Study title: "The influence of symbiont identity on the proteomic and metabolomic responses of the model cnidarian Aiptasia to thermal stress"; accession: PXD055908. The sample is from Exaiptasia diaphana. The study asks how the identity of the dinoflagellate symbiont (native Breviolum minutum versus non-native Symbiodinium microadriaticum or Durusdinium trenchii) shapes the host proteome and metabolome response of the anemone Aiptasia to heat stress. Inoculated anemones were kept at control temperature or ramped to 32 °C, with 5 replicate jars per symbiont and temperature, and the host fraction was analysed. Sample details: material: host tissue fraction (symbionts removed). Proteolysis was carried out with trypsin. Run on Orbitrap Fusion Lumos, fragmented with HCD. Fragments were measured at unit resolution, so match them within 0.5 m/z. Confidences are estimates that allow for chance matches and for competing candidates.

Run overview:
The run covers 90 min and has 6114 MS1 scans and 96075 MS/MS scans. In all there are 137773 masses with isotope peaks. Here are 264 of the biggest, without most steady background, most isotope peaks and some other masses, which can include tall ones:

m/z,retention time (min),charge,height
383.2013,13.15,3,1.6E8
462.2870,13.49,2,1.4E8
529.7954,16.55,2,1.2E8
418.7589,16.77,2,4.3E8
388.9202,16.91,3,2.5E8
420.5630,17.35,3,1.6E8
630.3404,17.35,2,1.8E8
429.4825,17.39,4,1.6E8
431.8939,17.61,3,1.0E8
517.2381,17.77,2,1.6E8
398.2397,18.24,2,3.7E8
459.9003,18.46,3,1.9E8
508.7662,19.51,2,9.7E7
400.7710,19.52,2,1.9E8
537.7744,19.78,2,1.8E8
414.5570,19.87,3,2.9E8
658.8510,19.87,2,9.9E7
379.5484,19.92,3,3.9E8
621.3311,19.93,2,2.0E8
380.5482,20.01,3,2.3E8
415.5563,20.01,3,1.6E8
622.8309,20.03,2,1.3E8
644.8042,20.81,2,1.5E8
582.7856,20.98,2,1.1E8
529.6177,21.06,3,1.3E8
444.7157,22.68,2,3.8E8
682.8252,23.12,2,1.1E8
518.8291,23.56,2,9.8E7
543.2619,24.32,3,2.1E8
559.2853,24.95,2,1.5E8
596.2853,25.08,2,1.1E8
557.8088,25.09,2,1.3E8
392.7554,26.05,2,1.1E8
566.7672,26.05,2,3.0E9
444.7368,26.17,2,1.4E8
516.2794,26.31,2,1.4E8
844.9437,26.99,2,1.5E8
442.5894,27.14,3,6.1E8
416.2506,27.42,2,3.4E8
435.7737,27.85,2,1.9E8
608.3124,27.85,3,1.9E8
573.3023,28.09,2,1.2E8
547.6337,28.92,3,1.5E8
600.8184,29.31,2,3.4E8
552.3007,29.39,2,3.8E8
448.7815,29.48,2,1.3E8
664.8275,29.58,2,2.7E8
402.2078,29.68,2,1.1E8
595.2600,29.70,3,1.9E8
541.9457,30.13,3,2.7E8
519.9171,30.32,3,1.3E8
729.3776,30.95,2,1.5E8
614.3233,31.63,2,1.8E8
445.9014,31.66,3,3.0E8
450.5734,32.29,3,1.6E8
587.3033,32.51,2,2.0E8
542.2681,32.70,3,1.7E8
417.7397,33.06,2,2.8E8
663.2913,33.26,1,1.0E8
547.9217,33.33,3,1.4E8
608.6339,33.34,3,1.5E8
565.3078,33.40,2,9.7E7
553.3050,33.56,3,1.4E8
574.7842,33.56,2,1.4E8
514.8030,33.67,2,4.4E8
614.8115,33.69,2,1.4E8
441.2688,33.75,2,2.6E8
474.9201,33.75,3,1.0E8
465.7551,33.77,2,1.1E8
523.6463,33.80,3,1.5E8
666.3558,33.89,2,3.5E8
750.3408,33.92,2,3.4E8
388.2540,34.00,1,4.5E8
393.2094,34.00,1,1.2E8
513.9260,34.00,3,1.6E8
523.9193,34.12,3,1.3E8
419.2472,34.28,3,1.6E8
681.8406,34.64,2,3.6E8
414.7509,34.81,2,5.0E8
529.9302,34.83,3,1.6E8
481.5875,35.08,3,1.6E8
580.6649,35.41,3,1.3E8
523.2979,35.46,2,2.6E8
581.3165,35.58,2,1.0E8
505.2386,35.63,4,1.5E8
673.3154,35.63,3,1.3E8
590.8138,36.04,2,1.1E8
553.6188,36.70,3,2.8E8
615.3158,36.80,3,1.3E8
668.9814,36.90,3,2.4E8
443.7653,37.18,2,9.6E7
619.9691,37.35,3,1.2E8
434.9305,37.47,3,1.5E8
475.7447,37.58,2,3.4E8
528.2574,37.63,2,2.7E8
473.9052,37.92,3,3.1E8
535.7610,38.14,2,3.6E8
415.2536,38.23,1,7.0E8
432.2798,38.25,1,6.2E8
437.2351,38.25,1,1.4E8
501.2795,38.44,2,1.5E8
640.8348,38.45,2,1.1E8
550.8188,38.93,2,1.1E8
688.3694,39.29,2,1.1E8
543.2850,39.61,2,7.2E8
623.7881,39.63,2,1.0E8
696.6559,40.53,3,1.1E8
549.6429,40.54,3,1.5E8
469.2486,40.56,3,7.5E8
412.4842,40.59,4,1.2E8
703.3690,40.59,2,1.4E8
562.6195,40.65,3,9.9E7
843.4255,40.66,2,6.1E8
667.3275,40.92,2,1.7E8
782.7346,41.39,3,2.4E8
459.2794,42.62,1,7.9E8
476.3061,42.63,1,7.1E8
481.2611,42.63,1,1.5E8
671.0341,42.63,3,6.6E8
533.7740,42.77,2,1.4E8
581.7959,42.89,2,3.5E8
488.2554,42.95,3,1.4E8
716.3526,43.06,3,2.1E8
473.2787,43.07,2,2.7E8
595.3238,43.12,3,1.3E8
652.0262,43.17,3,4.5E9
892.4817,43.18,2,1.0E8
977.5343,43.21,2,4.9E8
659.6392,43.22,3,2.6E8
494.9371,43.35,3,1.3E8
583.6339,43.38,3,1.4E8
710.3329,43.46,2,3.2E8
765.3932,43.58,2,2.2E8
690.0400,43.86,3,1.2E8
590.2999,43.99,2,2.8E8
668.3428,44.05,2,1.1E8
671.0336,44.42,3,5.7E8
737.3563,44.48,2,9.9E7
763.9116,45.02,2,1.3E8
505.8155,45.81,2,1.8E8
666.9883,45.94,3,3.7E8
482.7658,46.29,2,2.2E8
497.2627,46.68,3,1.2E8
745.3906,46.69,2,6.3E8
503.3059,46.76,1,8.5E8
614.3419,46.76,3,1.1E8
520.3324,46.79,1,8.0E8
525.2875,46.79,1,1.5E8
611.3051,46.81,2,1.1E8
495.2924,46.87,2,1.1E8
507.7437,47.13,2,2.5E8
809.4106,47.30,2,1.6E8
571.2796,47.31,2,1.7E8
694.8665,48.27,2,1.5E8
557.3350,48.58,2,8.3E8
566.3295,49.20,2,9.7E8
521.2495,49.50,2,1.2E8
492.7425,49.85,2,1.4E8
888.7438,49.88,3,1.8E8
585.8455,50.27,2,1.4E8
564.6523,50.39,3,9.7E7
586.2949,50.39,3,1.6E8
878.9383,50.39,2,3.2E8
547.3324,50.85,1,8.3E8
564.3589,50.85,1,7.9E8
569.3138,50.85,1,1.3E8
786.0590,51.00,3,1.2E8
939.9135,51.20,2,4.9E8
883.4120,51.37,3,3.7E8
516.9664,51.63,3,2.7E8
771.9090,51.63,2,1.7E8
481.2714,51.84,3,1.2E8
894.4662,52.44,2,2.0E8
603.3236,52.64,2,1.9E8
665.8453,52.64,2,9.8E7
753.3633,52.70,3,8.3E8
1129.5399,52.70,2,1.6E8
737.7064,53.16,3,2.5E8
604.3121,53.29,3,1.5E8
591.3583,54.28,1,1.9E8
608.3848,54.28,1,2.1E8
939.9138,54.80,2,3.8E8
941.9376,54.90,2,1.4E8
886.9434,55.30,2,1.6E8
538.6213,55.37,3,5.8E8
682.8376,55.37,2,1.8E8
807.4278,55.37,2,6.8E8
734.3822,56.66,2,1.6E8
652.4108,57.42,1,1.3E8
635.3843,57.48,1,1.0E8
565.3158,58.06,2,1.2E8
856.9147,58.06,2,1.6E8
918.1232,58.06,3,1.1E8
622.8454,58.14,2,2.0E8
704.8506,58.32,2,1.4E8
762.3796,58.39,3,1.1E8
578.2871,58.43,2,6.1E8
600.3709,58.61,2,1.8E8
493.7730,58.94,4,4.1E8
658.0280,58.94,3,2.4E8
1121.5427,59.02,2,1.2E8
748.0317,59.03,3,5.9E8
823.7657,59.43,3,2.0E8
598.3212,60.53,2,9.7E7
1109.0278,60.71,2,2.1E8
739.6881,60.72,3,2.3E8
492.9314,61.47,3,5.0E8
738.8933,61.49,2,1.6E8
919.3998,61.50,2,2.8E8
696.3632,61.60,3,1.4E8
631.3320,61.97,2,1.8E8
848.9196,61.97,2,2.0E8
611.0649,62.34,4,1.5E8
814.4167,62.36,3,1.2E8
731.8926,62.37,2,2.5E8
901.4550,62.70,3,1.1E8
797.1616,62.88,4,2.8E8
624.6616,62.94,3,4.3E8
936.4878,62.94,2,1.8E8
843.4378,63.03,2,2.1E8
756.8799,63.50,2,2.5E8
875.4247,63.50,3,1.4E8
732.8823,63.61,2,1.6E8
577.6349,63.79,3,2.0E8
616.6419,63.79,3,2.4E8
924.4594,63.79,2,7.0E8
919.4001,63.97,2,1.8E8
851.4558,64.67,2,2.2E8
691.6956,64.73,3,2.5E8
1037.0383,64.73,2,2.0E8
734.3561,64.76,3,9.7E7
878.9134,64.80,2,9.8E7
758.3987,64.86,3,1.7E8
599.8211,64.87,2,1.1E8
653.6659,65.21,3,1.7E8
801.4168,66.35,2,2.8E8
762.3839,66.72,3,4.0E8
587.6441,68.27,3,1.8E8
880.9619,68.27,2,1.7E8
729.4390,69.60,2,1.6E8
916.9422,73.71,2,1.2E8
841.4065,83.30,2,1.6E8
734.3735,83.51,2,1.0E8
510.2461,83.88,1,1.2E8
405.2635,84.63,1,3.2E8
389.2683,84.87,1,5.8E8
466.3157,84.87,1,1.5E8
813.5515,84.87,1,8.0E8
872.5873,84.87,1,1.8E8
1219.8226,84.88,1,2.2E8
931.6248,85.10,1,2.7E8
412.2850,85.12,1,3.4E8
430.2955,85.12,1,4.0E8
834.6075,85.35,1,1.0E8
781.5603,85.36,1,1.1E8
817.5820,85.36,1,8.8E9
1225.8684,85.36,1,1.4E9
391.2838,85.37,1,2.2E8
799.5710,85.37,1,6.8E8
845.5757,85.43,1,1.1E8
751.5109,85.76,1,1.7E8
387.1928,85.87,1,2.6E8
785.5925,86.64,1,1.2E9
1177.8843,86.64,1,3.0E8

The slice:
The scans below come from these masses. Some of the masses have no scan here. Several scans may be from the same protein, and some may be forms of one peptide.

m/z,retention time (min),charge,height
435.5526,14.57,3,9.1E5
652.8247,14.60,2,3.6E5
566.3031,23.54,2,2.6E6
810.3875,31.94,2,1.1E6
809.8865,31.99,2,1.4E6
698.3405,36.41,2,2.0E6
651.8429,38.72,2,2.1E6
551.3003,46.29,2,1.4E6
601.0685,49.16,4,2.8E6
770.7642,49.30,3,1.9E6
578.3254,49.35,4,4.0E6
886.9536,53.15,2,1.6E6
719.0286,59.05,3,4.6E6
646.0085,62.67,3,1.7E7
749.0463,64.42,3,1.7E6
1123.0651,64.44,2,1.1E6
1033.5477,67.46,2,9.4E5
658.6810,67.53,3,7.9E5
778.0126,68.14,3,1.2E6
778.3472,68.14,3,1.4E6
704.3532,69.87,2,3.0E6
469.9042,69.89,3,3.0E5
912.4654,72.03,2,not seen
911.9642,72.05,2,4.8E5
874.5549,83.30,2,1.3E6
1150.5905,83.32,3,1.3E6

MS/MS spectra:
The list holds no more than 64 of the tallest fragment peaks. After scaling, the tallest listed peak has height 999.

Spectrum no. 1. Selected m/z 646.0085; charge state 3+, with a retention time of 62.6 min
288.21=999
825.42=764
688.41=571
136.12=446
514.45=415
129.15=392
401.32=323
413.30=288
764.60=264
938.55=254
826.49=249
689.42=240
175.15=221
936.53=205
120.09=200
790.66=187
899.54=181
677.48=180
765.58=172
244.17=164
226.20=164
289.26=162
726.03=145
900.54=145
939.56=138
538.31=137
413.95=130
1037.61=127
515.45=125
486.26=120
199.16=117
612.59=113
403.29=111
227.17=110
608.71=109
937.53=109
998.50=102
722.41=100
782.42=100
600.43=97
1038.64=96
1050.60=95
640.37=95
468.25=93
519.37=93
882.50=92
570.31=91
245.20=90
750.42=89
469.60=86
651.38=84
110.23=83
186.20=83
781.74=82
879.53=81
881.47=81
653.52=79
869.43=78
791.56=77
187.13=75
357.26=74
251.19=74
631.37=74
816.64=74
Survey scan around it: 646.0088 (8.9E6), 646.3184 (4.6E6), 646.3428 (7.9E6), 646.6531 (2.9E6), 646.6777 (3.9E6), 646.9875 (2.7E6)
Proposed peptide: (ac)-ADKENLSVVLHGIDDLR
P(correct): 99%
Source protein: Sorbitol dehydrogenase (A0A913WXF1)
What each peak is: {"y1 +R": 175.15, "y2 +L": 288.21, "y3 +D": 403.29, "y5 +ID": 631.37, "y6 +G": 688.41, "y7 +H": 825.42, "y7++": 413.30, "y8 +L": 938.55, "y9 +V": 1037.61, "y9++": 519.37, "y11++ +SV": 612.59, "y13++ +NL": 726.03, "y14++ +E": 790.66, "y15+++ +K": 570.31, "b3 +(ac)-ADK": 357.26, "b4 +E": 486.26, "b5 +N": 600.43, "b8 +LSV": 899.54, "b9 +V": 998.50, "b12++ +LHG": 653.52, "b4-H2O": 468.25, "b7-H2O": 782.42, "b16++ or b8-H2O": 881.47, "prec-H2O+++": 640.37, "immonium H": 110.23, "y6 M+1": 689.42, "y7 M+1": 826.49, "y8 M+1": 939.56, "y9 M+1": 1038.64}

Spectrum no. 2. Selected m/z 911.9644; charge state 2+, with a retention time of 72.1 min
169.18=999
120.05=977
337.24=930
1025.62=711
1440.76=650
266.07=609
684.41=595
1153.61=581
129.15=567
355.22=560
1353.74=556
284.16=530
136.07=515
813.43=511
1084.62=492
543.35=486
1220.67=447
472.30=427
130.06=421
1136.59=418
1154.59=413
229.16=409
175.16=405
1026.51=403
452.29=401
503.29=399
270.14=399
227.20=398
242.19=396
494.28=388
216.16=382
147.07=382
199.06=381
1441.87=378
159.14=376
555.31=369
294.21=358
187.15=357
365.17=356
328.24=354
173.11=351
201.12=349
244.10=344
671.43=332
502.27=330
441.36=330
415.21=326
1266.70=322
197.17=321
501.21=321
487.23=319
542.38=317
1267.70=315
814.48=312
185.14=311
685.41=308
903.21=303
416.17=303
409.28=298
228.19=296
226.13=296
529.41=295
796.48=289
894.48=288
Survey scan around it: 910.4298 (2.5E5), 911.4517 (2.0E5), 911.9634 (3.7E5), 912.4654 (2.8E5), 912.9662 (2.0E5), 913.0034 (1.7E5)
Proposed peptide: EGPVSSLQIVEENFFK
P(correct): 99%
Source protein: 28S ribosomal protein S22, mitochondrial (A0A913X3S3)
What each peak is: {"y1 +K": 147.07, "y2 +F": 294.21, "y3 +F": 441.36, "y4 +N": 555.31, "y5 +E": 684.41, "y6 +E": 813.43, "y8 +IV": 1025.62, "y9 +Q": 1153.61, "y10 +L": 1266.70, "y11 +S": 1353.74, "y12 +S": 1440.76, "b2 +EG": 187.15, "b3 +P": 284.16, "y1-H2O": 129.15, "y6-NH3": 796.48, "b4-H2O": 365.17, "b5-H2O": 452.29, "a2": 159.14, "a6": 529.41, "b9-NH3 or y7-H2O": 894.48, "prec-H2O++": 903.21, "immonium F": 120.05, "y5 M+1": 685.41, "y6 M+1": 814.48, "y8 M+1": 1026.51, "y9 M+1": 1154.59, "y10 M+1": 1267.70, "y12 M+1": 1441.87}

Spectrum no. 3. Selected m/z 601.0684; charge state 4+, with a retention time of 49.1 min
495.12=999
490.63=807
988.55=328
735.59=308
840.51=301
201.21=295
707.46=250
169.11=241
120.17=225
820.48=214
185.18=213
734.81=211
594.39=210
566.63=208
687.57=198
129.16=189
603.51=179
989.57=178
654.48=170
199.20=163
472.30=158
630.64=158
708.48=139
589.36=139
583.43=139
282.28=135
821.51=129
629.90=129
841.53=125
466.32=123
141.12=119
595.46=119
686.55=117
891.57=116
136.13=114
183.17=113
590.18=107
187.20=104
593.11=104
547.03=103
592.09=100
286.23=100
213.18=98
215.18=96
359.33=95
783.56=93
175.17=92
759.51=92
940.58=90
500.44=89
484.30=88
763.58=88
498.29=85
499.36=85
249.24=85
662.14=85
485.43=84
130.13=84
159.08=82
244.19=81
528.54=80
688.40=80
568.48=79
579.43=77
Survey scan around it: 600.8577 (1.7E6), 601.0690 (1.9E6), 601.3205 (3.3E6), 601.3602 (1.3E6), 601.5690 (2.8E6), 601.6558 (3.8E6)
Proposed peptide: APM(ox)VVGHEPTGIVSAVGEGVTHLK
P(correct): 99%
Source protein: Sorbitol dehydrogenase (A0A913WXF1)
What each peak is: {"y4": 498.29, "y6 +GV": 654.48, "y7 +E": 783.56, "y8 +G": 840.51, "y15++": 734.81, "b2 +AP": 169.11, "b11++": 547.03, "b12++ +I": 603.51, "y1-H2O": 129.16, "y5-H2O": 579.43, "b14-H2O++": 687.57, "a2": 141.12, "y8 M+1": 841.53}

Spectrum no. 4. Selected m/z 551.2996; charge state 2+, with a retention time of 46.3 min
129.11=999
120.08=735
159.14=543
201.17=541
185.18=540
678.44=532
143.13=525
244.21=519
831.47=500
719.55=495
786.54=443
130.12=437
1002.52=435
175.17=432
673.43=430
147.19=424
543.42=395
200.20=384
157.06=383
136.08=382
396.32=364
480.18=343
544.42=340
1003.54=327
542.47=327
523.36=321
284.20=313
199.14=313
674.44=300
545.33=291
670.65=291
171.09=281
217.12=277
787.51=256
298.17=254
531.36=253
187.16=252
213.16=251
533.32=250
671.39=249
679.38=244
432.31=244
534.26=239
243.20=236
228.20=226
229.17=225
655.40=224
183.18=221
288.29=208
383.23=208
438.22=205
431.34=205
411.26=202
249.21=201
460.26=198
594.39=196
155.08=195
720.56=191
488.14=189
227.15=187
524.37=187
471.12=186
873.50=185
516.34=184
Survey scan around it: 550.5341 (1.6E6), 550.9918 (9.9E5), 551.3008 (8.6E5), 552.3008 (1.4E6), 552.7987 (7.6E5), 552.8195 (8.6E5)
Proposed peptide: ESVLELFHK
P(correct): 99%
Source protein: GB1/RHD3-type G domain-containing protein (A0A913WUE1)
What each peak is: {"y1 +K": 147.19, "y2 +H": 284.20, "y3 +F": 431.34, "y4 +L": 544.42, "y5 +E": 673.43, "y6 +L": 786.54, "b2 +ES": 217.12, "b6": 671.39, "y1-H2O": 129.11, "y5-H2O": 655.40, "b2-H2O": 199.14, "b3-H2O": 298.17, "b4-H2O": 411.26, "a3": 288.29, "prec-H2O++": 542.47, "immonium F": 120.08, "y6 M+1": 787.51}

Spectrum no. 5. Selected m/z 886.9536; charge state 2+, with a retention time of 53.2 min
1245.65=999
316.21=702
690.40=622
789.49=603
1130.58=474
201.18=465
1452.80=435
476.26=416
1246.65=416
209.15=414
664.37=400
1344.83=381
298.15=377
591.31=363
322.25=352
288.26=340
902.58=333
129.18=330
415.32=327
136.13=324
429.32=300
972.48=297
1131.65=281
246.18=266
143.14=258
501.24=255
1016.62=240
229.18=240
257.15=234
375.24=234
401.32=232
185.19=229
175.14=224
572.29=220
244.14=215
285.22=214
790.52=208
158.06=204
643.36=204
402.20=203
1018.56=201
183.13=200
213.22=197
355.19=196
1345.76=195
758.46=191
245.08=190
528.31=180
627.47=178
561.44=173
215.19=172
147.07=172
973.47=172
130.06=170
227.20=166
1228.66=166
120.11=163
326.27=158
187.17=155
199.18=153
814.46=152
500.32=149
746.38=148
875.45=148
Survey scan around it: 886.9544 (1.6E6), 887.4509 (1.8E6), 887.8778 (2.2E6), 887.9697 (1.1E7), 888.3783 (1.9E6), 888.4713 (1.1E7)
Proposed peptide: ISDLVDNNLVVDTEAR
P(correct): 99%
Source protein: Dynamin N-terminal domain-containing protein (A0A913WV63)
What each peak is: {"y1 +R": 175.14, "y2 +A": 246.18, "y3 +E": 375.24, "y4 +T": 476.26, "y5 +D": 591.31, "y6 +V": 690.40, "y7 +V": 789.49, "y8 +L": 902.58, "y9 +N": 1016.62, "y10 +N": 1130.58, "y11 +D": 1245.65, "y12 +V": 1344.83, "b2 +IS": 201.18, "b3 +D": 316.21, "b4 +L": 429.32, "b5 +V": 528.31, "b6 +D": 643.36, "y1-NH3": 158.06, "y2-NH3": 229.18, "y11-NH3": 1228.66, "b2-H2O": 183.13, "b3-H2O": 298.15, "a3": 288.26, "a4": 401.32, "a5": 500.32, "y7 M+1": 790.52, "y10 M+1": 1131.65, "y11 M+1": 1246.65, "y12 M+1": 1345.76}

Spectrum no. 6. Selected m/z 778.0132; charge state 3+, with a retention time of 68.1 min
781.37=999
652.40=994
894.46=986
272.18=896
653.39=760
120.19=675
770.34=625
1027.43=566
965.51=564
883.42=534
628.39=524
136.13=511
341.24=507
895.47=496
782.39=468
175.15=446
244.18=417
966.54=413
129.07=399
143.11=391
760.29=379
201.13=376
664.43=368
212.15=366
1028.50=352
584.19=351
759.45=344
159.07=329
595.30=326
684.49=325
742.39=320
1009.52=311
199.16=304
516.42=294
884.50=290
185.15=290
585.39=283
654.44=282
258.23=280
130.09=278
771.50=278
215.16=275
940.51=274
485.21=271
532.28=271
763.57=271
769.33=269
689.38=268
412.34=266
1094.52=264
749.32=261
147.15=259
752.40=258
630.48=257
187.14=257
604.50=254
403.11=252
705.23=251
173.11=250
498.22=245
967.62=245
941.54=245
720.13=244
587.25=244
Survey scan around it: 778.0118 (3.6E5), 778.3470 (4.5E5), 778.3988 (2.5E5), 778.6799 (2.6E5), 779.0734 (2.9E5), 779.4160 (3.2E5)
Proposed peptide: DTHDDWLGSPNEALEGFSWR
P(correct): 99%
Source protein: GB1/RHD3-type G domain-containing protein (A0A913WUE1)
What each peak is: {"y1 +R": 175.15, "y4 +FSW": 595.30, "y5 +G": 652.40, "y6 +E": 781.37, "y7 +L": 894.46, "y8 +A": 965.51, "y9 +E": 1094.52, "b5": 584.19, "b6 +W": 770.34, "b7 +L": 883.42, "b8 +G": 940.51, "b9 +S": 1027.43, "b12++ +PNE": 684.49, "b13++ +A": 720.13, "immonium F": 120.19, "immonium W": 159.07, "b6 M+1": 771.50, "y6 M+1": 782.39, "b7 M+1": 884.50, "y7 M+1": 895.47, "y8 M+1": 966.54, "b9 M+1": 1028.50}

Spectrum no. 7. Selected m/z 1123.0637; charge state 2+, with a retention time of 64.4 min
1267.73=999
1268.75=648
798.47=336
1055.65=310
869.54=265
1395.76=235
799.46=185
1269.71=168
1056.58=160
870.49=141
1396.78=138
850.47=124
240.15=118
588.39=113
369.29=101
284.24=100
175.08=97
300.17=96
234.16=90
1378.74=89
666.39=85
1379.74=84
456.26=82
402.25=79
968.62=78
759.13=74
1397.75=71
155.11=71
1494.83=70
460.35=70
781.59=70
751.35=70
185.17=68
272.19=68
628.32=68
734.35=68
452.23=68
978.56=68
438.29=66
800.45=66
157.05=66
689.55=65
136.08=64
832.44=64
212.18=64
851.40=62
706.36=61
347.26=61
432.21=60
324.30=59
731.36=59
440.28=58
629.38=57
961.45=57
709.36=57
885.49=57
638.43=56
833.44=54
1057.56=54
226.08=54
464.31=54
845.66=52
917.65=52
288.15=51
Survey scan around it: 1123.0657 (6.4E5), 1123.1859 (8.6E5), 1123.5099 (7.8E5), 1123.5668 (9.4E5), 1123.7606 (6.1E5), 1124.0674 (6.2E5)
Proposed peptide: AIDSSYNVQPDSVAPIWNLR
P(correct): 99%
Source protein: Sulfite oxidase (A0A913X2I7)
What each peak is: {"y1 +R": 175.08, "y2 +L": 288.15, "y3 +N": 402.25, "y4 +W": 588.39, "y6 +PI": 798.47, "y7 +A": 869.54, "y8 +V": 968.62, "y9 +S": 1055.65, "y11 +PD": 1267.73, "y12 +Q": 1395.76, "y13 +V": 1494.83, "b2 +AI": 185.17, "b3 +D": 300.17, "b7": 751.35, "b8 +V": 850.47, "b9 +Q": 978.56, "y12-NH3": 1378.74, "b4-H2O": 369.29, "b5-H2O": 456.26, "b7-NH3": 734.35, "b8-H2O": 832.44, "b9-NH3": 961.45, "a3": 272.19, "immonium Y": 136.08, "y6 M+1": 799.46, "b8 M+1": 851.40, "y7 M+1": 870.49, "y9 M+1": 1056.58, "y11 M+1": 1268.75, "y12-NH3 M+1": 1379.74, "y12 M+1": 1396.78}

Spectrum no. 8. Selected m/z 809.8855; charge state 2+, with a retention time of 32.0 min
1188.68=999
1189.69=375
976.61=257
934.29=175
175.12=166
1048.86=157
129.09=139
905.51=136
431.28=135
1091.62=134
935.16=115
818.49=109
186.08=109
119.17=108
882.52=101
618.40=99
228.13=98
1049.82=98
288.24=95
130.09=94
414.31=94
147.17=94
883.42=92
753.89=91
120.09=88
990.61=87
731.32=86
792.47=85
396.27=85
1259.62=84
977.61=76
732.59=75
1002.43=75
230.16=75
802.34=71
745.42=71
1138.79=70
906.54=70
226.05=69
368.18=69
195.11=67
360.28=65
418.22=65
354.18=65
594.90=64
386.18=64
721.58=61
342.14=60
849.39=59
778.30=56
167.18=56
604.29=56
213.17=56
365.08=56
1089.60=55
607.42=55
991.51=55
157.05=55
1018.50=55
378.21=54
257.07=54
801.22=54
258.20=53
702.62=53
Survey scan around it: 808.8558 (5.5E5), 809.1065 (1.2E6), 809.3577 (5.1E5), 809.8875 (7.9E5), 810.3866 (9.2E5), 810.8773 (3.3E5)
Proposed peptide: SSANAPDASSLSLNER
P(correct): 99%
Source protein: Dynamin N-terminal domain-containing protein (A0A913WV63)
What each peak is: {"y3 +NER": 418.22, "y5 +SL": 618.40, "y7 +SL": 818.49, "y8 +S": 905.51, "y9 +A": 976.61, "y10 +D": 1091.62, "y11 +P": 1188.68, "y11++": 594.90, "y12 +A": 1259.62, "b4": 360.28, "b5 +A": 431.28, "b2-H2O": 157.05, "b3-H2O": 228.13, "b4-H2O": 342.14, "b5-NH3": 414.31, "a2": 147.17, "b2 or y1": 175.12, "y8 M+1": 906.54, "y9 M+1": 977.61, "y11 M+1": 1189.69}

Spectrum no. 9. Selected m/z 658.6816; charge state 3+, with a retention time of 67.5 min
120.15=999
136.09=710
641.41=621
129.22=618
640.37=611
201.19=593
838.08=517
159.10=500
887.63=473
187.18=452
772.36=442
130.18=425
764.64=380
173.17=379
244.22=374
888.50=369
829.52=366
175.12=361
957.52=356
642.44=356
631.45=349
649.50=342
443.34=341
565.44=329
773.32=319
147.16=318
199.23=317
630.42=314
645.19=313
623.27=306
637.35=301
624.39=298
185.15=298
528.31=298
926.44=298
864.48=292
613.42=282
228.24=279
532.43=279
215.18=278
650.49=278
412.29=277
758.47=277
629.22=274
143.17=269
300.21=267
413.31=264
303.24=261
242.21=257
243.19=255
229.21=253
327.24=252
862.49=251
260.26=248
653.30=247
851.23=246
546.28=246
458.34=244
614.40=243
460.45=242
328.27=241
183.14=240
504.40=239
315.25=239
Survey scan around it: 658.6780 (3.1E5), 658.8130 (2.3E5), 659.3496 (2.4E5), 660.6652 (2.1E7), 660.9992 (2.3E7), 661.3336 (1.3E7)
Proposed peptide: SSANAPDASSLSLNERILK as its M+1 isotope
P(correct): 99%
Source protein: Dynamin N-terminal domain-containing protein (A0A913WV63)
What each peak is: {"y1 +K": 147.16, "y2 +L": 260.26, "y11++": 630.42, "y16++": 864.48, "b2 +SS": 175.12, "b6": 528.31, "y1-H2O": 129.22, "y2-H2O": 242.21, "b14-H2O++": 649.50, "y6 or y14++": 772.36}

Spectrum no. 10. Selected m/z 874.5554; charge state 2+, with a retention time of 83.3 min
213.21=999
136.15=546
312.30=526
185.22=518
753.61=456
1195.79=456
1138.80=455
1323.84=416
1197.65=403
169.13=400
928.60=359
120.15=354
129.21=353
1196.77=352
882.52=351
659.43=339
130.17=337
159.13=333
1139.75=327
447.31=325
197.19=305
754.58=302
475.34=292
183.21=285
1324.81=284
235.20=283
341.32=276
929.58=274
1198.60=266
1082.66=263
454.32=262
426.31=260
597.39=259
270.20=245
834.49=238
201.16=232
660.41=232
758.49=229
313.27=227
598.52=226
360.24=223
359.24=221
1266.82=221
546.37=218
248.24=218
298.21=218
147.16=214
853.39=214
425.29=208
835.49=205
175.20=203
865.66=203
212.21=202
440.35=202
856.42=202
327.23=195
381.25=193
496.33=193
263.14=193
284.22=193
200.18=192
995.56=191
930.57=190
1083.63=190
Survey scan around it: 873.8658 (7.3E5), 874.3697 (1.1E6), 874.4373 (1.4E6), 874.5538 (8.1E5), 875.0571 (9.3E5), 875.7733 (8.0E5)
Proposed peptide: VLVLGAGPIGLVNLLTAK
P(correct): 99%
Source protein: Sorbitol dehydrogenase (A0A913WXF1)
What each peak is: {"y1 +K": 147.16, "y6": 659.43, "y7 +V": 758.49, "y9 +GL": 928.60, "y11 +PI": 1138.80, "y12 +G": 1195.79, "y13 +A": 1266.82, "y14 +G": 1323.84, "b2 +VL": 213.21, "b3 +V": 312.30, "b4 +L": 425.29, "y1-H2O": 129.21, "y2-H2O": 200.18, "y2-NH3": 201.16, "a2": 185.22, "a3": 284.22, "a5": 454.32, "prec-H2O++": 865.66, "y9 M+1": 929.58, "y11 M+1": 1139.75, "y12 M+1": 1196.77, "y14 M+1": 1324.81}

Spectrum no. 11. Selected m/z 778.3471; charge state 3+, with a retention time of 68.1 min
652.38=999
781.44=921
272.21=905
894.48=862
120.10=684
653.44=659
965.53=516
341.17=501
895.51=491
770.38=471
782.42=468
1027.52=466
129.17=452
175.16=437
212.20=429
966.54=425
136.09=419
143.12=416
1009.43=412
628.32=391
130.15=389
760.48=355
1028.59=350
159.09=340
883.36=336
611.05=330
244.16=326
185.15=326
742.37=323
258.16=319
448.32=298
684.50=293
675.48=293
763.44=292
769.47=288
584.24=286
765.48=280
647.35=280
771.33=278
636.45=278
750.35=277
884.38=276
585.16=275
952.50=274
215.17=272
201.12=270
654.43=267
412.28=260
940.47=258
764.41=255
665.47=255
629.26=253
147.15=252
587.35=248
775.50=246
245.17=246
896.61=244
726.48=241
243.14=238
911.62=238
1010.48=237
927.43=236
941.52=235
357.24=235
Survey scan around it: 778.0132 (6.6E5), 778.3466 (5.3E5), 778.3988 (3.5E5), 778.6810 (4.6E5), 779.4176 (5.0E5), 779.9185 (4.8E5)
Proposed peptide: DTHDDWLGSPNEALEGFSWR as its M+1 isotope
P(correct): 99%
Source protein: GB1/RHD3-type G domain-containing protein (A0A913WUE1)
What each peak is: {"y1 +R": 175.16, "y3 +SW": 448.32, "y5 +GF": 652.38, "y6 +E": 781.44, "y7 +L": 894.48, "y8 +A": 965.53, "b5": 584.24, "b6 +W": 770.38, "b7 +L": 883.36, "b8 +G": 940.47, "b9 +S": 1027.52, "b12++ +PNE": 684.50, "y6-H2O": 763.44, "b9-H2O": 1009.43, "b12-H2O++": 675.48, "immonium F": 120.10, "immonium W": 159.09, "b6 M+1": 771.33, "y6 M+1": 782.42, "y7 M+1": 895.51, "b9-H2O M+1": 1010.48, "b9 M+1": 1028.59}

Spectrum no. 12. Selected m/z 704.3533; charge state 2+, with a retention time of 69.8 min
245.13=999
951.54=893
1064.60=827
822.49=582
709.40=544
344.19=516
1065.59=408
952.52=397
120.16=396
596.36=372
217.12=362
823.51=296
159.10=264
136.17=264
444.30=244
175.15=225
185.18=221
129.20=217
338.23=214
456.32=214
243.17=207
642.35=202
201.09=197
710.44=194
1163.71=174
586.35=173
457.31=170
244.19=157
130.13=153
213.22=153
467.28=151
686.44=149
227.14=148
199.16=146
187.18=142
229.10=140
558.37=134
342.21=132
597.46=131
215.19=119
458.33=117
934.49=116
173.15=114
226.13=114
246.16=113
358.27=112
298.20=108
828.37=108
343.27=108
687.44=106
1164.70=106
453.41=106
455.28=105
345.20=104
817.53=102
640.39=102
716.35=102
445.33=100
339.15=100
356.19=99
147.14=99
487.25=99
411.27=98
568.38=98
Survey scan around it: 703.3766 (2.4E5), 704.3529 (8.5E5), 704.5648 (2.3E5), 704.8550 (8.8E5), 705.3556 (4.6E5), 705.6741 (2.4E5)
Proposed peptide: DEVLEILEEYR
P(correct): 99%
Source protein: Sulfite oxidase (A0A913X2I7)
What each peak is: {"y1 +R": 175.15, "y2 +Y": 338.23, "y3 +E": 467.28, "y4 +E": 596.36, "y5 +L": 709.40, "y6 +I": 822.49, "y7 +E": 951.54, "y8 +L": 1064.60, "y9 +V": 1163.71, "b2 +DE": 245.13, "b3 +V": 344.19, "b4 +L": 457.31, "b5 +E": 586.35, "y7-NH3": 934.49, "b2-H2O": 227.14, "b5-H2O": 568.38, "a2": 217.12, "immonium Y": 136.17, "y4 M+1": 597.46, "y5 M+1": 710.44, "y6 M+1": 823.51, "y7 M+1": 952.52, "y8 M+1": 1065.59, "y9 M+1": 1164.70}

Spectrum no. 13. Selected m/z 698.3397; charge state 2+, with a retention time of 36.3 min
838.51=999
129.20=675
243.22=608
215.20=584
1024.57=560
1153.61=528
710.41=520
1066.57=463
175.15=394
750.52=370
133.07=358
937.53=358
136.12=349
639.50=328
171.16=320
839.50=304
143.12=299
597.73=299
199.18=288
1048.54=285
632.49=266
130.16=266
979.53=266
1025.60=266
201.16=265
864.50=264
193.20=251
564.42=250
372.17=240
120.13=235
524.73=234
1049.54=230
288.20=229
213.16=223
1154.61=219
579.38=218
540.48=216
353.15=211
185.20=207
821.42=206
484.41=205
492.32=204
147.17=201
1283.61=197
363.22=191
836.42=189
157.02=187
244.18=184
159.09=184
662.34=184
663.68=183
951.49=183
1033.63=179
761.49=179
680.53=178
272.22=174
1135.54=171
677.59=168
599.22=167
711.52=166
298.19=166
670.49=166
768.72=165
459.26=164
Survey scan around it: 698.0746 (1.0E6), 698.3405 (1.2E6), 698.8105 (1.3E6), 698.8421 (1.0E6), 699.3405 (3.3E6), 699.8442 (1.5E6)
Proposed peptide: LEESVQAFETSR
P(correct): 99%
Source protein: Sorbitol dehydrogenase (A0A913WXF1)
What each peak is: {"y1 +R": 175.15, "y3 +TS": 363.22, "y4 +E": 492.32, "y5 +F": 639.50, "y6 +A": 710.41, "y7 +Q": 838.51, "y8 +V": 937.53, "y9 +S": 1024.57, "y10 +E": 1153.61, "b2 +LE": 243.22, "b3 +E": 372.17, "b4 +S": 459.26, "b9": 1033.63, "y7-NH3": 821.42, "y10-H2O": 1135.54, "a2": 215.20, "immonium F": 120.13, "y6 M+1": 711.52, "y7 M+1": 839.50, "y9 M+1": 1025.60, "y10 M+1": 1154.61}

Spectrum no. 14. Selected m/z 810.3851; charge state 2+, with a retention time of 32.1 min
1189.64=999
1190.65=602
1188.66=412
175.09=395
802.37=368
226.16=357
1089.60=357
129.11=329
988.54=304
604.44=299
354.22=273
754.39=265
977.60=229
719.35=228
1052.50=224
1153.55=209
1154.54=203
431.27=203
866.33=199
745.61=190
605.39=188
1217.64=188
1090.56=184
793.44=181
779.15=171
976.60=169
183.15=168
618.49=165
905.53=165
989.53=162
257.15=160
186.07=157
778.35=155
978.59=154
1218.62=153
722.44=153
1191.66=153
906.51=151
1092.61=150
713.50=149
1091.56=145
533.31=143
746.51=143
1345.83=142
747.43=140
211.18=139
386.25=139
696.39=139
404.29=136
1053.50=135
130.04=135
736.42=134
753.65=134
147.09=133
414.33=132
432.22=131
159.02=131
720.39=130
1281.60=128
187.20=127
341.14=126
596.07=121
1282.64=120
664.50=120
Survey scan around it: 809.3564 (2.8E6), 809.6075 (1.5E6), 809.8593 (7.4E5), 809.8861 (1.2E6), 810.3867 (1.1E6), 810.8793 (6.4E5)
Proposed peptide: SSANAPDASSLSLNER as its M+1 isotope
P(correct): 55%
Source protein: Dynamin N-terminal domain-containing protein (A0A913WV63), if the peptide is right
What each peak is: {"y5": 618.49, "y8 +SSL": 905.53, "y9 +A": 976.60, "y11 +PD": 1188.66, "b5": 431.27, "y6-H2O": 713.50, "b5-NH3": 414.33, "b8-H2O": 696.39, "a2": 147.09, "y1 or b2": 175.09}

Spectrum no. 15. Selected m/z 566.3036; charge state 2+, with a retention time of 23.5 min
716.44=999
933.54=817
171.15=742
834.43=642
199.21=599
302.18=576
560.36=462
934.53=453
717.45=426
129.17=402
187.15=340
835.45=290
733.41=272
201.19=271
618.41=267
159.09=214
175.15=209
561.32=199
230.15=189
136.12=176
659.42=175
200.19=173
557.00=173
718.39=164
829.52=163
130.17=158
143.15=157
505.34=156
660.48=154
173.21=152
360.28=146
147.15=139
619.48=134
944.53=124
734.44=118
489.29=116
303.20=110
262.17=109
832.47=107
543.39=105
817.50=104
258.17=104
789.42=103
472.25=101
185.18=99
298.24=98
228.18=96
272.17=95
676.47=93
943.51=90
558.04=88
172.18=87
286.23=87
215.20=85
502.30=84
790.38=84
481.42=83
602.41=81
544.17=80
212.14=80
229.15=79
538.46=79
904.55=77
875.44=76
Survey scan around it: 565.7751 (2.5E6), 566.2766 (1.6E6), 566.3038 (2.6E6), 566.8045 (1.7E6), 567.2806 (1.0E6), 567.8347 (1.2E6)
Proposed peptide: VVVTDINESR
P(correct): 99%
Source protein: Sorbitol dehydrogenase (A0A913WXF1)
What each peak is: {"y1 +R": 175.15, "y2 +S": 262.17, "y4 +NE": 505.34, "y5 +I": 618.41, "y6 +D": 733.41, "y7 +T": 834.43, "y8 +V": 933.54, "b2 +VV": 199.21, "b3 +V": 298.24, "a2": 171.15, "y5 M+1": 619.48, "y6 M+1": 734.44, "y7 M+1": 835.45, "y8 M+1": 934.53}

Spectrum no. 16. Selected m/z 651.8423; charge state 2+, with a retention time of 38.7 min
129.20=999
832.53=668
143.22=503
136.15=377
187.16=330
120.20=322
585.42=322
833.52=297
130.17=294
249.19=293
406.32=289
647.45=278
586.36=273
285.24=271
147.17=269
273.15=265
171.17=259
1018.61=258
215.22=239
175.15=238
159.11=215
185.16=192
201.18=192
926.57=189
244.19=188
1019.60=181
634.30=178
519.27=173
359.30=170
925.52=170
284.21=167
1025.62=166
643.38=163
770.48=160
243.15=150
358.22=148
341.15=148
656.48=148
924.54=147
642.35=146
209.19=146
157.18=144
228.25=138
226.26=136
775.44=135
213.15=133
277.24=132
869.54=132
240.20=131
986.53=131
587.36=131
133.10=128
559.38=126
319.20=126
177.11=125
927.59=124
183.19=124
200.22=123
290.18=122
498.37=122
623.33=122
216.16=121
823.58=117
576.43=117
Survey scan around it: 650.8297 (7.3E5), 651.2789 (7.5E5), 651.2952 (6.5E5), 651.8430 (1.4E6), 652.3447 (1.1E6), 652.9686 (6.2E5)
Proposed peptide: GLNWGQGAISTAK
P(correct): 99%
Source protein: Sulfite oxidase (A0A913X2I7)
What each peak is: {"y1 +K": 147.17, "y3 +TA": 319.20, "y4 +S": 406.32, "y5 +I": 519.27, "y7 +GA": 647.45, "y8 +Q": 775.44, "y9 +G": 832.53, "y10 +W": 1018.61, "b2 +GL": 171.17, "b3 +N": 285.24, "b6 +WGQ": 656.48, "y1-H2O": 129.20, "y2-H2O": 200.22, "y2-NH3": 201.18, "a2": 143.22, "a9": 869.54, "immonium W": 159.11, "y9 M+1": 833.52, "y10 M+1": 1019.60}

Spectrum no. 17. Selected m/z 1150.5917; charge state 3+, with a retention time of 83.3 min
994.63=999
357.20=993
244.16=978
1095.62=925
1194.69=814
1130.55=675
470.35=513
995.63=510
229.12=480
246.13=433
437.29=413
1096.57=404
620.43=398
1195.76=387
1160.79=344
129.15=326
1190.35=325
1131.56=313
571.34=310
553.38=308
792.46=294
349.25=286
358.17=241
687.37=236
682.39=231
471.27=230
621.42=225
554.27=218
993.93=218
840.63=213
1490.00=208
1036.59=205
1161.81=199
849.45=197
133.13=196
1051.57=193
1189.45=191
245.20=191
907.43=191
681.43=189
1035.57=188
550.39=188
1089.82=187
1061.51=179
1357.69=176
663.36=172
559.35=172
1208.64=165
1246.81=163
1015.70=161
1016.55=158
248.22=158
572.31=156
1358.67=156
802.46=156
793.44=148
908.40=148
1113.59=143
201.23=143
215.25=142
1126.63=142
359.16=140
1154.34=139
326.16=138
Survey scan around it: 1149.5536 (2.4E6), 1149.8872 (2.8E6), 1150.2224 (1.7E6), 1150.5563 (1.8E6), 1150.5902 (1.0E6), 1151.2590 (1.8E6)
Proposed peptide: LNSEKPFNAEPPLELLADNYVTPSELFFVR
P(correct): 90%
Source protein: Sulfite oxidase (A0A913X2I7)
What each peak is: {"y5": 681.43, "y8 +PSE": 994.63, "y9 +T": 1095.62, "y10 +V": 1194.69, "y11 +Y": 1357.69, "y20++": 1160.79, "b10": 1130.55, "b15++": 840.63, "y4-H2O": 550.39, "y6-H2O": 792.46, "b10-NH3": 1113.59, "y6-H2O M+1": 793.44, "y8 M+1": 995.63, "y9 M+1": 1096.57, "b10 M+1": 1131.56, "y10 M+1": 1195.76, "y11 M+1": 1358.67}

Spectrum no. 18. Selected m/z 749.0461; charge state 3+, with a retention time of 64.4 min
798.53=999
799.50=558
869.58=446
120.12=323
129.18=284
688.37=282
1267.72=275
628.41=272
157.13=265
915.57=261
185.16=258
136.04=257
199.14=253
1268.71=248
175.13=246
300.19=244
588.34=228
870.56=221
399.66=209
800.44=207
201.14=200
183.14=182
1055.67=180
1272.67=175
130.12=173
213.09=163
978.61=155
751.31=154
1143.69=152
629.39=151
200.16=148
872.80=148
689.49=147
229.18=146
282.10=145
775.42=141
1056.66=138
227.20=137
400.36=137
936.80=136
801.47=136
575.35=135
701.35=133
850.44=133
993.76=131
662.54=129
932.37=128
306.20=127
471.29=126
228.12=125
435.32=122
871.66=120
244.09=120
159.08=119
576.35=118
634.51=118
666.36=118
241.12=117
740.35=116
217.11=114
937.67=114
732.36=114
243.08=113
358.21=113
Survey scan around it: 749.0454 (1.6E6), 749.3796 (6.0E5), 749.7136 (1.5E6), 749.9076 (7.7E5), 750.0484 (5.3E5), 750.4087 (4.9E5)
The same neutral mass as scan 7, at another charge and at about the same time. Shared peaks include scan 7's b8, b9, y1, y4, y6, y7, y9 and y11.
Proposed peptide: AIDSSYNVQPDSVAPIWNLR
P(correct): 99%
Source protein: Sulfite oxidase (A0A913X2I7)
What each peak is: {"y1 +R": 175.13, "y4 +WNL": 588.34, "y5 +I": 701.35, "y6 +P": 798.53, "y7 +A": 869.58, "y7++": 435.32, "y9 +SV": 1055.67, "y11 +PD": 1267.72, "y11++": 634.51, "b2 +AI": 185.16, "b3 +D": 300.19, "b7": 751.31, "b8 +V": 850.44, "b9 +Q": 978.61, "a2 or y1-H2O": 157.13, "immonium Y": 136.04, "immonium W": 159.08, "y6 M+1": 799.50, "y7 M+1": 870.56, "y9 M+1": 1056.66, "y11 M+1": 1268.71}

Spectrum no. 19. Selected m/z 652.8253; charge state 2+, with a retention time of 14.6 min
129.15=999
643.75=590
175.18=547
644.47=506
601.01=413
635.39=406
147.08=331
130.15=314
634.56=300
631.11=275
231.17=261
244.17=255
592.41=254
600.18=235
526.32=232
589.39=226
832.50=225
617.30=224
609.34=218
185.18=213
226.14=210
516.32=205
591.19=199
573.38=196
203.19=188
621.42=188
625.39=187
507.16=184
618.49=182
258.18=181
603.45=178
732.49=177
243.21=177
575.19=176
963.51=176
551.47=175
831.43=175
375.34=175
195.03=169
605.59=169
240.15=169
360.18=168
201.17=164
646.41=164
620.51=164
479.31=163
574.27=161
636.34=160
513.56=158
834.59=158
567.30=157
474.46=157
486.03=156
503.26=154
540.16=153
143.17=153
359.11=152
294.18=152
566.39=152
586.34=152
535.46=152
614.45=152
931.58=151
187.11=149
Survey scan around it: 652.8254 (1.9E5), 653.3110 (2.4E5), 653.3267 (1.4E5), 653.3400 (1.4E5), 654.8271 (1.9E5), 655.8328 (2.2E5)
Proposed peptide: VSRDDEEVTVR
P(correct): 99%
Source protein: Sulfite oxidase (A0A913X2I7)
What each peak is: {"y1 +R": 175.18, "y3 +TV": 375.34, "y4 +V": 474.46, "y6 +EE": 732.49, "b2 +VS": 187.11, "b5 +RDD": 573.38, "b7 +EE": 831.43, "y5-NH3": 586.34, "y5 or y10++": 603.45, "prec-H2O++": 643.75}

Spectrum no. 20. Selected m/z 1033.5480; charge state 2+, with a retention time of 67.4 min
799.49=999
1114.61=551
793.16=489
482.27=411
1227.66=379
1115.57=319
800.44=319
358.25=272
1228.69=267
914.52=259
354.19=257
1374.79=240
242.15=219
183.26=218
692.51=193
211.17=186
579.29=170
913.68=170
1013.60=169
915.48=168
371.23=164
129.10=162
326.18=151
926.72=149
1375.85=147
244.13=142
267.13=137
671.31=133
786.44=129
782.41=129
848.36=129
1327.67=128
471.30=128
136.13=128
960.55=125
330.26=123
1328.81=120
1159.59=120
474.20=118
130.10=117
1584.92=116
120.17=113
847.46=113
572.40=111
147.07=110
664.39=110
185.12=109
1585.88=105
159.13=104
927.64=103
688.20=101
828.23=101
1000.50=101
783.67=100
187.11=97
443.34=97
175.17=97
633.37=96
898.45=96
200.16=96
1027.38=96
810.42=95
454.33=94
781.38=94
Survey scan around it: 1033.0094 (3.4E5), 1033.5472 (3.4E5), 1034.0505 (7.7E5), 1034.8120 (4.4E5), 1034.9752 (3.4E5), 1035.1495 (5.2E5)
Proposed peptide: (pyro)-QELQPLFITVDPVRDNAK
P(correct): 99%
Source protein: Uncharacterized protein (A0A913Y8S2)
What each peak is: {"y1 +K": 147.07, "y7": 799.49, "y8 +D": 914.52, "y9 +V": 1013.60, "y10 +T": 1114.61, "y11 +I": 1227.66, "y12 +F": 1374.79, "y12++": 688.20, "y14 +PL": 1584.92, "y14++": 793.16, "y16++ +LQ": 913.68, "b3 +(pyro)-QEL": 354.19, "b4 +Q": 482.27, "b5 +P": 579.29, "b6 +L": 692.51, "b17++": 960.55, "y1-H2O": 129.10, "y2-H2O": 200.16, "y7-H2O": 781.38, "y7-NH3": 782.41, "a3": 326.18, "a4": 454.33, "a6": 664.39, "immonium F": 120.17, "y7 M+1": 800.44, "y8 M+1": 915.48, "y10 M+1": 1115.57, "y11 M+1": 1228.69, "y12 M+1": 1375.85, "y14 M+1": 1585.88}

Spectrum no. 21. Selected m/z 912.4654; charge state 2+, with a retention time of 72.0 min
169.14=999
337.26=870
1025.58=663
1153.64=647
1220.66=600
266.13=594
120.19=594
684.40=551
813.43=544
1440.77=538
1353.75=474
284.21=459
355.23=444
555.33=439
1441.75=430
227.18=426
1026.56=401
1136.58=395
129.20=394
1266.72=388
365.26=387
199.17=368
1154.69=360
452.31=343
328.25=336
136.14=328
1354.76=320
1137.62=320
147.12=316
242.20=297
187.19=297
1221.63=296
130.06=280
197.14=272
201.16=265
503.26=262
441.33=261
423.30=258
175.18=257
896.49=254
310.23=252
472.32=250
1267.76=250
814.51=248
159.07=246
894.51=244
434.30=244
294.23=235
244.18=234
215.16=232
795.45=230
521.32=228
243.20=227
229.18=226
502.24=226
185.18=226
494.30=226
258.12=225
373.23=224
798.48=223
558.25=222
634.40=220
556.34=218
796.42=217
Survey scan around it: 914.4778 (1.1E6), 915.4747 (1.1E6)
Proposed peptide: EGPVSSLQIVEENFFK as its M+1 isotope
P(correct): 99%
Source protein: 28S ribosomal protein S22, mitochondrial (A0A913X3S3)
What each peak is: {"y1 +K": 147.12, "y2 +F": 294.23, "y3 +F": 441.33, "y4 +N": 555.33, "y5 +E": 684.40, "y6 +E": 813.43, "y8 +IV": 1025.58, "y9 +Q": 1153.64, "y10 +L": 1266.72, "y11 +S": 1353.75, "y12 +S": 1440.77, "b2 +EG": 187.19, "b3 +P": 284.21, "b8": 798.48, "y1-H2O": 129.20, "y3-H2O": 423.30, "y6-H2O": 795.45, "b2-H2O": 169.14, "b3-H2O": 266.13, "b4-H2O": 365.26, "b5-H2O": 452.31, "a2": 159.07, "a4": 355.23, "b9-NH3 or y7-H2O": 894.51, "immonium F": 120.19, "y4 M+1": 556.34, "y6 M+1": 814.51, "y8 M+1": 1026.56, "y9 M+1": 1154.69, "y10 M+1": 1267.76, "y11 M+1": 1354.76, "y12 M+1": 1441.75}

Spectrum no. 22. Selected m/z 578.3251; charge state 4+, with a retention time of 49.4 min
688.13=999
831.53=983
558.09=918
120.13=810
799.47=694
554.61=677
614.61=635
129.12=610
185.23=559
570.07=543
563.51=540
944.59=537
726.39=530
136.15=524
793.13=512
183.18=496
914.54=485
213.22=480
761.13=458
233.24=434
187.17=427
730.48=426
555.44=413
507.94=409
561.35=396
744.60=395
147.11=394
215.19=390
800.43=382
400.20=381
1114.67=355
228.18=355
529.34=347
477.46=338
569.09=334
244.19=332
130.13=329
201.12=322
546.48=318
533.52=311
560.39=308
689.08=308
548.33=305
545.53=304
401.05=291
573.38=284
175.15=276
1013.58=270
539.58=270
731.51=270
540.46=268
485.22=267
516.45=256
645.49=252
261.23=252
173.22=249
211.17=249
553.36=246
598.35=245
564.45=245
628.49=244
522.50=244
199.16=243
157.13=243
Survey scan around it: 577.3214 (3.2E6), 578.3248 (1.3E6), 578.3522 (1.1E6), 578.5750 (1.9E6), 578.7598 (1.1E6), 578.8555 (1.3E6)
Relative to scan 20, this peptide measures about 244.19 Da heavier. The peaks in common include scan 20's y1, y7, y8, y9, y10, y12++ and y14++. Moved by the same mass: scan 20's b3 to 598.35 (b5 here), b4 to 726.39 (b6 here).
Proposed peptide: VKQELQPLFITVDPVRDNAK
P(correct): 99%
Source protein: Uncharacterized protein (A0A913Y8S2)
What each peak is: {"y1 +K": 147.11, "y7": 799.47, "y8 +D": 914.54, "y9 +V": 1013.58, "y10 +T": 1114.67, "y10++": 558.09, "y11++ +I": 614.61, "y12++ +F": 688.13, "y13++ +L": 744.60, "y14++ +P": 793.13, "b2 +VK": 228.18, "b4 +QE": 485.22, "b5 +L": 598.35, "b6 +Q": 726.39, "y1-H2O": 129.12, "b2-NH3": 211.17, "immonium F": 120.13, "y7 M+1": 800.43}

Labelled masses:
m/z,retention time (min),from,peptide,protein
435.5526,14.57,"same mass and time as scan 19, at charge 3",VSRDDEEVTVR,Sulfite oxidase (A0A913X2I7)
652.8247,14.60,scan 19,VSRDDEEVTVR,Sulfite oxidase (A0A913X2I7)
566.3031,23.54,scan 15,VVVTDINESR,Sorbitol dehydrogenase (A0A913WXF1)
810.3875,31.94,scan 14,SSANAPDASSLSLNER as its M+1 isotope (uncertain),"Dynamin N-terminal domain-containing protein (A0A913WV63), if the peptide is right"
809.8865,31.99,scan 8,SSANAPDASSLSLNER,Dynamin N-terminal domain-containing protein (A0A913WV63)
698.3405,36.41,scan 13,LEESVQAFETSR,Sorbitol dehydrogenase (A0A913WXF1)
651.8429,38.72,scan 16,GLNWGQGAISTAK,Sulfite oxidase (A0A913X2I7)
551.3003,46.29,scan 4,ESVLELFHK,GB1/RHD3-type G domain-containing protein (A0A913WUE1)
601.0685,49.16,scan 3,APM(ox)VVGHEPTGIVSAVGEGVTHLK,Sorbitol dehydrogenase (A0A913WXF1)
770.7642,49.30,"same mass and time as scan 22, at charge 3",VKQELQPLFITVDPVRDNAK,Uncharacterized protein (A0A913Y8S2)
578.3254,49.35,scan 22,VKQELQPLFITVDPVRDNAK,Uncharacterized protein (A0A913Y8S2)
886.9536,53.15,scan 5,ISDLVDNNLVVDTEAR,Dynamin N-terminal domain-containing protein (A0A913WV63)
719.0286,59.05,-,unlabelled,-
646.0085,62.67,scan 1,(ac)-ADKENLSVVLHGIDDLR,Sorbitol dehydrogenase (A0A913WXF1)
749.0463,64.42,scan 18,AIDSSYNVQPDSVAPIWNLR,Sulfite oxidase (A0A913X2I7)
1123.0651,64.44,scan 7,AIDSSYNVQPDSVAPIWNLR,Sulfite oxidase (A0A913X2I7)
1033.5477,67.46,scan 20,(pyro)-QELQPLFITVDPVRDNAK,Uncharacterized protein (A0A913Y8S2)
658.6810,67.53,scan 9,SSANAPDASSLSLNERILK as its M+1 isotope,Dynamin N-terminal domain-containing protein (A0A913WV63)
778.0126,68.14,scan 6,DTHDDWLGSPNEALEGFSWR,GB1/RHD3-type G domain-containing protein (A0A913WUE1)
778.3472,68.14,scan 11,DTHDDWLGSPNEALEGFSWR as its M+1 isotope,GB1/RHD3-type G domain-containing protein (A0A913WUE1)
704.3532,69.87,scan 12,DEVLEILEEYR,Sulfite oxidase (A0A913X2I7)
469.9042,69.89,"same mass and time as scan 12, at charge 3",DEVLEILEEYR,Sulfite oxidase (A0A913X2I7)
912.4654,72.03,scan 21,EGPVSSLQIVEENFFK as its M+1 isotope,"28S ribosomal protein S22, mitochondrial (A0A913X3S3)"
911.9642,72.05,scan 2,EGPVSSLQIVEENFFK,"28S ribosomal protein S22, mitochondrial (A0A913X3S3)"
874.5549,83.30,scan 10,VLVLGAGPIGLVNLLTAK,Sorbitol dehydrogenase (A0A913WXF1)
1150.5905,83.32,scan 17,LNSEKPFNAEPPLELLADNYVTPSELFFVR,Sulfite oxidase (A0A913X2I7)

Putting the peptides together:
- Scans 1, 3, 10, 13 and 15: 5 peptides of Sorbitol dehydrogenase (A0A913WXF1). These scans cover residues 2-18, 61-84, 173-190, 197-206 and 324-335 of its 350 residues.
- Scans 4, 6 and 11: 2 peptides of GB1/RHD3-type G domain-containing protein (A0A913WUE1). These scans cover residues 90-109 and 392-400 of its 544 residues.
- Scans 5, 8 and 9: 3 peptides of Dynamin N-terminal domain-containing protein (A0A913WV63). These scans cover residues 8-26 and 296-311 of its 448 residues. Scan 14 may belong here too.
- Scans 7, 12, 16, 17, 18 and 19: 5 peptides of Sulfite oxidase (A0A913X2I7). These scans cover residues 151-161, 193-222, 285-297, 448-458 and 522-541 of its 556 residues.
- Scans 20 and 22: 2 peptides of Uncharacterized protein (A0A913Y8S2). These scans cover residues 171-190 of its 258 residues.